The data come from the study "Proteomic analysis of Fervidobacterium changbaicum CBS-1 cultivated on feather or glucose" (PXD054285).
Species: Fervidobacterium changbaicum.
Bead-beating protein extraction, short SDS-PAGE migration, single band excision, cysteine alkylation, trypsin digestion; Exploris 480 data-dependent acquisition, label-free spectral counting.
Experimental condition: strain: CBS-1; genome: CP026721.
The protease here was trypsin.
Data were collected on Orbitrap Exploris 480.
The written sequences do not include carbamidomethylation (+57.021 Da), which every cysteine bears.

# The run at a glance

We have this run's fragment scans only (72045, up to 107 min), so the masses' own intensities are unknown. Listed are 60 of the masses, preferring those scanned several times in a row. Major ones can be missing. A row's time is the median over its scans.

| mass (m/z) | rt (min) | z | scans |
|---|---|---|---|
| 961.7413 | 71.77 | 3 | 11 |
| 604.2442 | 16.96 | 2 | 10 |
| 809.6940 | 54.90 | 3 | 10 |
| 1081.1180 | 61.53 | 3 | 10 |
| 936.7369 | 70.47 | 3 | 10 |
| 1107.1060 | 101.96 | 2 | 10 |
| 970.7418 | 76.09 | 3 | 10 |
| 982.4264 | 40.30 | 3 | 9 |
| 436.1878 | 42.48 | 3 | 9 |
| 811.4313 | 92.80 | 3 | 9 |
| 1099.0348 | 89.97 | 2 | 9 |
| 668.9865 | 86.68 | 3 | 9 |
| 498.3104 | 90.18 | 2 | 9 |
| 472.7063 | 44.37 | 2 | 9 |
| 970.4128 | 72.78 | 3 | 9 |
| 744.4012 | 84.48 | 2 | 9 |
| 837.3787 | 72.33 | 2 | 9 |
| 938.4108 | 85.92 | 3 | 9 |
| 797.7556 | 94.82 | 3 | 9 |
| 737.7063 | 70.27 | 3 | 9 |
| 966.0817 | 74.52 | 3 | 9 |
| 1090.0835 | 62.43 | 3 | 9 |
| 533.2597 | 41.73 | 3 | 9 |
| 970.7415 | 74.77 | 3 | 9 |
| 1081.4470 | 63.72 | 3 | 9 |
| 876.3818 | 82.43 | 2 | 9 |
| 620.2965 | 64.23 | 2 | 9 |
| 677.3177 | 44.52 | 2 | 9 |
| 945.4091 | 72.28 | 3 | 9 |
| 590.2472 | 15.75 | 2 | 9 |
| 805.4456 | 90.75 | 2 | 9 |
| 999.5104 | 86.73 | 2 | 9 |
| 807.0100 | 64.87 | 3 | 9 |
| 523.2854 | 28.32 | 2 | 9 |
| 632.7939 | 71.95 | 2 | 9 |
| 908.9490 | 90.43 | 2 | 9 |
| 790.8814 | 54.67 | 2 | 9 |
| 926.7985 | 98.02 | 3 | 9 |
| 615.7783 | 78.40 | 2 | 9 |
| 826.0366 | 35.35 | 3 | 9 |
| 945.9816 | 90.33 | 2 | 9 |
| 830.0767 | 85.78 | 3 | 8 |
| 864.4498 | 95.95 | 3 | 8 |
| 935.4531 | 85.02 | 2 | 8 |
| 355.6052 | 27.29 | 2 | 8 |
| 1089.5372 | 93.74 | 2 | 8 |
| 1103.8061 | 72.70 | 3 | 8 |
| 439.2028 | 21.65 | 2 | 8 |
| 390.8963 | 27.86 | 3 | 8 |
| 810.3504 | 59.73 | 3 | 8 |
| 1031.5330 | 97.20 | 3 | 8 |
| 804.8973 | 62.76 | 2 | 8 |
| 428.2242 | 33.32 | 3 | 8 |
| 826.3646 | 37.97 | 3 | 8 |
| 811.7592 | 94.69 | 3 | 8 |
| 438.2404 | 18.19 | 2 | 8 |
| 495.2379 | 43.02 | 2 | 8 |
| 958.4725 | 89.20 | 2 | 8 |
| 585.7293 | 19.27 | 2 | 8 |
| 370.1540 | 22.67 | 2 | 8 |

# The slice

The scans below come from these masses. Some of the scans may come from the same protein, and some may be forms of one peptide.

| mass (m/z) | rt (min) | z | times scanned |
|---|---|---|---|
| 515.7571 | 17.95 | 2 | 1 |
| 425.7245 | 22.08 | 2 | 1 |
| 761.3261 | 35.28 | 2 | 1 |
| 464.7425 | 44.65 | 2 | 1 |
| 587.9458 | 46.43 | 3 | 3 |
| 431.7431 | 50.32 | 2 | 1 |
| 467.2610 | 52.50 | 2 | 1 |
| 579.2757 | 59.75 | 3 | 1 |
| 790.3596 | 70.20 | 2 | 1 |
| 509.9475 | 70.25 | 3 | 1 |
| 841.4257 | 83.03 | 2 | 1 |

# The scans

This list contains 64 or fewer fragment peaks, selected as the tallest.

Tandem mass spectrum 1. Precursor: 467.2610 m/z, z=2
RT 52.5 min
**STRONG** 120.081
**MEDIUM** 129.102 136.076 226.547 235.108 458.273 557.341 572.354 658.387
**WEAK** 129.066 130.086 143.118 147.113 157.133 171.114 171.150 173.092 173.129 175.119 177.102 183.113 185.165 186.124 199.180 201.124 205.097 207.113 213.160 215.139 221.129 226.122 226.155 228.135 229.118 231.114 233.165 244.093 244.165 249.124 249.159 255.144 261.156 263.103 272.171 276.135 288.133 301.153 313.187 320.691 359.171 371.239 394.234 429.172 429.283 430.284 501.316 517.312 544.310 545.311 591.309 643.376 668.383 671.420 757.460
Sequence: AGFTVSVPR [99%]
Annotation:
120.081: imm(F)
129.066: b2
173.129: internal TV-CO
175.119: y1
177.102: internal GF-CO
183.113: internal TV-H2O
201.124: internal TV
205.097: internal GF
221.129: y4-NH3^2
231.114: internal FT-H2O
249.124: internal FT
255.144: y2-NH3
272.171: y2
276.135: b3
320.691: y6-H2O^2
359.171: b4-H2O
371.239: y3
458.273: y4
557.341: y5
658.387: y6

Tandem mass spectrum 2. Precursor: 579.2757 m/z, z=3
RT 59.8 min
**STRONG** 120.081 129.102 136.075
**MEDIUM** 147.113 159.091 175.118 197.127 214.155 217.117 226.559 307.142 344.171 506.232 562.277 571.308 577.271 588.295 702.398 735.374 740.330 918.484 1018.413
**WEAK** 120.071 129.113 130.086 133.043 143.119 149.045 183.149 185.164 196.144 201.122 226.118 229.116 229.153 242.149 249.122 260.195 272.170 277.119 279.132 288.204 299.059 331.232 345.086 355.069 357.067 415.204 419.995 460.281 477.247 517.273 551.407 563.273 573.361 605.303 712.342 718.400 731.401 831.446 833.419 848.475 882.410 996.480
Sequence: RAYDAYYDLQGLCK [99%]
Annotation:
129.102: y1-H2O
129.113: a1
130.086: y1-NH3
133.043: imm(C(cam))
136.075: imm(Y)
147.113: y1
307.142: y2
477.247: y4
506.232: b4
577.271: b5
605.303: y5
712.342: a6
718.400: y6
740.330: b6
833.419: y7
996.480: y8
1018.413: b8

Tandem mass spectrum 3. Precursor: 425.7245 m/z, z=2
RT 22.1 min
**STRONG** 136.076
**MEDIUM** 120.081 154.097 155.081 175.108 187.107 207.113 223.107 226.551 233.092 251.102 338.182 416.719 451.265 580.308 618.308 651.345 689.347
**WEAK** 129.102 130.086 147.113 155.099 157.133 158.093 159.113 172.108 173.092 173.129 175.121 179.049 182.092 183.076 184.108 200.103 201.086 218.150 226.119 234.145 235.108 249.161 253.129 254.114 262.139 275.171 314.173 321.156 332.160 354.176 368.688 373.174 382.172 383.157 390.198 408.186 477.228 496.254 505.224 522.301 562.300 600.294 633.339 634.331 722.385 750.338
Sequence: QAAELYR [99%]
Annotation:
136.076: imm(Y)
158.093: y1-NH3
172.108: a2
173.092: internal AE-CO
175.121: y1
182.092: b2-H2O
183.076: b2-NH3
200.103: b2
201.086: internal AE
253.129: b3-H2O
254.114: b3-NH3
314.173: internal AEL
321.156: y2-NH3
338.182: y2
382.172: b4-H2O
383.157: b4-NH3
416.719: precursor-H2O^2
451.265: y3
562.300: y4-H2O
580.308: y4
633.339: y5-H2O
651.345: y5
722.385: y6

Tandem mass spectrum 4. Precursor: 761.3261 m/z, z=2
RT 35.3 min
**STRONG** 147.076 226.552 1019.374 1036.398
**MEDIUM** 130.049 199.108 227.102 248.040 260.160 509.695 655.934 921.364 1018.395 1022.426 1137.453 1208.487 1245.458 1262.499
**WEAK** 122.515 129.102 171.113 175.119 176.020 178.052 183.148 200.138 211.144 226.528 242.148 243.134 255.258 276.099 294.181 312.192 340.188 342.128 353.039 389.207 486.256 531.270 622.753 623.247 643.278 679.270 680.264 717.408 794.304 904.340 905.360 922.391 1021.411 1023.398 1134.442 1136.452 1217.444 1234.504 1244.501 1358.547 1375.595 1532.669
Sequence: QNDERYDDPELQ [99%]
Annotation:
130.049: y1-NH3
147.076: y1
199.108: internal PE-CO
227.102: internal PE
242.148: y2-H2O
243.134: y2-NH3
260.160: y2
340.188: internal PEL
342.128: internal DPE
389.207: y3
486.256: y4
509.695: b8-H2O^2
622.753: b10-H2O^2
623.247: b10-NH3^2
643.278: b5
904.340: b7-NH3
921.364: b7
1018.395: b8-H2O
1019.374: b8-NH3
1036.398: b8
1234.504: a10
1244.501: b10-H2O
1245.458: b10-NH3
1262.499: b10
1358.547: b11-NH3
1375.595: b11

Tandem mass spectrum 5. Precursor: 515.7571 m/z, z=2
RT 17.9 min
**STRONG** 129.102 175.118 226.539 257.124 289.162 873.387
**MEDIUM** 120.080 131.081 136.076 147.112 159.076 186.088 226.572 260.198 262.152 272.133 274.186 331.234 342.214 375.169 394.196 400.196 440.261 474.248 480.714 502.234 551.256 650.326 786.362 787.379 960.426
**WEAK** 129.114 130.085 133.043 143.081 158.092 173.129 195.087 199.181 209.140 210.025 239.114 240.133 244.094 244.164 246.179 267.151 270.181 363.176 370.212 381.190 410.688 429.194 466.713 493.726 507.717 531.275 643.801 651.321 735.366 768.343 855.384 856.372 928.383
Sequence: AATHVFDNR [99%]
Annotation:
120.080: imm(F)
129.114: imm(R)
143.081: b2
158.092: y1-NH3
175.118: y1
272.133: y2-NH3
289.162: y2
363.176: b4-H2O
381.190: b4
394.196: y6^2
551.256: y4
650.326: y5
787.379: y6

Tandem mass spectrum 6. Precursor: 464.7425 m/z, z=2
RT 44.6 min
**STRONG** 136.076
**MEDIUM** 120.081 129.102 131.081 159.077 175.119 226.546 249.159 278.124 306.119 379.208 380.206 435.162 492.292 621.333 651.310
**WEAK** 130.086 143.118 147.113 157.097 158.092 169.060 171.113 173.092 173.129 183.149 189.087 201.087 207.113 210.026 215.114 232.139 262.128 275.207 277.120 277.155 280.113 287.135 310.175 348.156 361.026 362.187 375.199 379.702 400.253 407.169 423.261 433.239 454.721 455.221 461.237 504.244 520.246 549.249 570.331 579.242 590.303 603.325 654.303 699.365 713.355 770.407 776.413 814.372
Sequence: SAAEFIYK [90%]
Annotation:
120.081: imm(F)
129.102: y1-H2O
130.086: y1-NH3
131.081: a2
136.076: imm(Y)
147.113: y1
159.077: b2
277.155: y4-NH3^2
310.175: y2
348.156: internal AEF
423.261: y3
461.237: internal AEFI
570.331: y4
699.365: y5
770.407: y6

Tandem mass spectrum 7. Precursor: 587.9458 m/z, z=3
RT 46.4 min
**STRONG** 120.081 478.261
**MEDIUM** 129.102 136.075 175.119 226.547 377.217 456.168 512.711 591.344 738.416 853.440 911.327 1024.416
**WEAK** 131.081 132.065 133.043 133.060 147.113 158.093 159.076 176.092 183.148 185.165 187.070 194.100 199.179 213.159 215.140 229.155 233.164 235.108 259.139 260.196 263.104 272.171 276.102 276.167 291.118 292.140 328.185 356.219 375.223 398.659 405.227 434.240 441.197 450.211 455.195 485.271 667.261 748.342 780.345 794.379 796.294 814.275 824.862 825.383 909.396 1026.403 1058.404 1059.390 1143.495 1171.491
Sequence: LPGHGTCGEDFLTTTR [99%]
Annotation:
120.081: imm(F)
131.081: internal GT-CO
133.043: imm(C(cam))
158.093: y1-NH3
159.076: internal GT
175.119: y1
183.148: a2
187.070: internal GE
215.140: internal LT
235.108: internal DF-CO
259.139: y2-NH3
263.104: internal DF
276.167: y2
292.140: internal PGH
377.217: y3
405.227: b4
450.211: internal PGHGT
455.195: b9^2
456.168: internal HGTC
478.261: y4
512.711: b10^2
591.344: y5
738.416: y6
780.345: b8
824.862: y15^2
853.440: y7
909.396: b9
1024.416: b10
1143.495: a11
1171.491: b11

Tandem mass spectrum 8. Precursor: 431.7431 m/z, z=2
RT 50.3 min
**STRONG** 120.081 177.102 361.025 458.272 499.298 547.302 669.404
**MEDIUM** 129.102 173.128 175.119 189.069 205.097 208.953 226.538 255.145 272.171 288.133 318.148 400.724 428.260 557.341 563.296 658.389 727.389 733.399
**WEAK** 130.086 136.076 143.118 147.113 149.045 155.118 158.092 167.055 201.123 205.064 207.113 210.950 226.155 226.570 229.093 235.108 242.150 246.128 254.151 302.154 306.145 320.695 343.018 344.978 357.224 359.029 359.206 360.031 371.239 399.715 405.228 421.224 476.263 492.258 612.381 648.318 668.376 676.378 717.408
Compared with scan 1, this peptide measures about 71.04 Da lighter. Recurring here: that scan's y1, y2, y3, y4, y5 and y6. Moved by the same mass: that scan's b3 to 205.097 (b2 here).
Sequence: GFTVSVPR [99%]
Annotation:
120.081: imm(F)
158.092: y1-NH3
175.119: y1
177.102: a2
205.097: b2
255.145: y2-NH3
272.171: y2
288.133: b3-H2O
306.145: b3
320.695: y6-H2O^2
371.239: y3
458.272: y4
557.341: y5
658.389: y6

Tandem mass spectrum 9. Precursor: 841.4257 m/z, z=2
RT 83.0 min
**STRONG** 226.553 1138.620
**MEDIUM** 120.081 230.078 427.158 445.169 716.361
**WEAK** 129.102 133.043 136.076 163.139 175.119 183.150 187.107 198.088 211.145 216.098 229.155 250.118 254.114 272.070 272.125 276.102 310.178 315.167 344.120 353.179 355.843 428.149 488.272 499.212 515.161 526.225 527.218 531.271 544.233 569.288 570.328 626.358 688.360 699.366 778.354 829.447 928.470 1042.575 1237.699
Relative to scan 6, the neutral mass is about 753.37 Da heavier. The peaks in common include scan 6's y2, y4 and y5.
Sequence: NDNTVPLSAAEFIYK [99%]
Annotation:
120.081: imm(F)
129.102: y1-H2O
136.076: imm(Y)
183.150: internal PL-CO
198.088: internal NT-H2O
211.145: internal PL
216.098: internal NT
230.078: b2
254.114: internal AAE-H2O
272.125: internal AAE
310.178: y2
315.167: internal NTV
344.120: b3
427.158: b4-H2O
428.149: b4-NH3
445.169: b4
526.225: b5-H2O
527.218: b5-NH3
544.233: b5
570.328: y4
699.366: y5
928.470: y8
1138.620: y10
1237.699: y11

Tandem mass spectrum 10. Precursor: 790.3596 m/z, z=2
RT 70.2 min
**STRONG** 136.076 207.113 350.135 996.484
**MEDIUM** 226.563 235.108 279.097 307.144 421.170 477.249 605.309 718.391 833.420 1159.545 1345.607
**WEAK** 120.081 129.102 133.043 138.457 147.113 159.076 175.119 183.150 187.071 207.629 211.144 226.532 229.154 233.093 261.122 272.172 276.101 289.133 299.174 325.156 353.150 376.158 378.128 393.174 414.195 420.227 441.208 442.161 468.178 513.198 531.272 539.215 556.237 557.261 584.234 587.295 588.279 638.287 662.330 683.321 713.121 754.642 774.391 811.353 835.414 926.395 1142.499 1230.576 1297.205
Compared with scan 2, the neutral mass is about 156.10 Da lighter. Recurring here: that scan's y1, y2, y4, y5, y6, y7 and y8. Shifted by that mass: scan 2's b4 to 350.135 (b3 here), b5 to 421.170 (b4 here), b6 to 584.234 (b5 here).
Sequence: AYDAYYDLQGLCK [99%]
Annotation:
129.102: y1-H2O
133.043: imm(C(cam))
136.076: imm(Y)
147.113: y1
159.076: internal DA-CO
187.071: internal DA
207.113: a2
235.108: b2
279.097: internal YD
289.133: y2-H2O
299.174: internal LQG
307.144: y2
350.135: b3
393.174: a4
420.227: y3
421.170: b4
442.161: internal YYD
477.249: y4
513.198: internal YDAY
556.237: a5
584.234: b5
588.279: y5-NH3
605.309: y5
718.391: y6
833.420: y7
996.484: y8
1159.545: y9
1230.576: y10
1345.607: y11

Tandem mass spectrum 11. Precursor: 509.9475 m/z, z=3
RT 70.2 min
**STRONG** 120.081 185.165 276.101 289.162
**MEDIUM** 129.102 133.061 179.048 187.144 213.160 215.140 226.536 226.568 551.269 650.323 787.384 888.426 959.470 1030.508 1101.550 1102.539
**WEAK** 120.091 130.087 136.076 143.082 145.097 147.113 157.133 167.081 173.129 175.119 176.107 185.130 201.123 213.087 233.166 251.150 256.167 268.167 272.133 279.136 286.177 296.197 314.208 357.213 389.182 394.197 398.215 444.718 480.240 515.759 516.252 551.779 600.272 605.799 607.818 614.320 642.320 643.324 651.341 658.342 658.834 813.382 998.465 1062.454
Compared with scan 5, the neutral mass is about 497.32 Da heavier. The peaks in common include scan 5's y1, y2, y5, y6 and y6^2.
Sequence: LVTLAAATHVFDNR [99%]
Annotation:
120.081: imm(F)
143.082: internal AA
157.133: internal LA-CO
173.129: internal VT-CO
175.119: y1
185.130: internal LA
185.165: a2
187.144: internal TL-CO
201.123: internal VT
213.160: b2
215.140: internal TL
256.167: internal LAA
268.167: internal TLA-H2O
272.133: y2-NH3
286.177: internal TLA
289.162: y2
296.197: b3-H2O
314.208: b3
357.213: internal TLAA
394.197: y6^2
444.718: y7^2
480.240: y8^2
515.759: y9^2
607.818: y11^2
650.323: y5
658.342: y12^2
787.384: y6
888.426: y7
959.470: y8
1030.508: y9
1101.550: y10

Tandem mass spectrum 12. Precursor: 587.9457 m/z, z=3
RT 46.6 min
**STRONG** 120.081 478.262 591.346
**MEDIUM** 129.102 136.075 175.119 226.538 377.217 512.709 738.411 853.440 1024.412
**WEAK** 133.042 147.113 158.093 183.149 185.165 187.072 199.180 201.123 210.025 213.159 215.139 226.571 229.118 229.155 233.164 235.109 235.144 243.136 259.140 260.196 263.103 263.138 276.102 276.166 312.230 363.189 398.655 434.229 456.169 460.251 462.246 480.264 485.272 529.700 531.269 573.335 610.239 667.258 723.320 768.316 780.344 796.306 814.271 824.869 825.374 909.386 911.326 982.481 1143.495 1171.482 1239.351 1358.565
Same precursor as scan 7 and at about the same time. Shared peaks include that scan's y1, y2, y3, y4, y5, y6, y7 and y15^2.
Sequence: LPGHGTCGEDFLTTTR [99%]
Annotation:
120.081: imm(F)
133.042: imm(C(cam))
158.093: y1-NH3
175.119: y1
183.149: a2
187.072: internal GE
215.139: internal LT
235.109: internal DF-CO
259.140: y2-NH3
263.103: internal DF
276.166: y2
377.217: y3
460.251: y4-H2O
462.246: b5
478.262: y4
512.709: b10^2
573.335: y5-H2O
591.346: y5
610.239: internal PGHGTC
723.320: b7
738.411: y6
780.344: b8
824.869: y15^2
825.374: y15^2 isotope
853.440: y7
909.386: b9
982.481: y8
1024.412: b10
1171.482: b11

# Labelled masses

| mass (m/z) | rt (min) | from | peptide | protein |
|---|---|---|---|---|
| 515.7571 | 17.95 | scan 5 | AATHVFDNR | Esterase (A0ABX5QR09) |
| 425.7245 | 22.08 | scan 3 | QAAELYR | Esterase (A0ABX5QR09) |
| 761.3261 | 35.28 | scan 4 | QNDERYDDPELQ | Esterase (A0ABX5QR09) |
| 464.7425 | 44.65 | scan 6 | SAAEFIYK | Esterase (A0ABX5QR09) |
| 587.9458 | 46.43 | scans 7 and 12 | LPGHGTCGEDFLTTTR | Esterase (A0ABX5QR09) |
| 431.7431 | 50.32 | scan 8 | GFTVSVPR | Esterase (A0ABX5QR09) |
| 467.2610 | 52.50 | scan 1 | AGFTVSVPR | Esterase (A0ABX5QR09) |
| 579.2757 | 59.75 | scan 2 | RAYDAYYDLQGLCK | Esterase (A0ABX5QR09) |
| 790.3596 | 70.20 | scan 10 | AYDAYYDLQGLCK | Esterase (A0ABX5QR09) |
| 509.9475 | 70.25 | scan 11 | LVTLAAATHVFDNR | Esterase (A0ABX5QR09) |
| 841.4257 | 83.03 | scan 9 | NDNTVPLSAAEFIYK | Esterase (A0ABX5QR09) |

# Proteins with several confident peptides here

- Scans 1, 2, 3, 4, 5, 6, 7, 8, 9, 10, 11 and 12: 11 peptides of Esterase (CBS1_03445, A0ABX5QR09). These scans cover residues 47-71, 77-90, 116-129, 146-157, 171-177 and 200-214 of its 252 residues.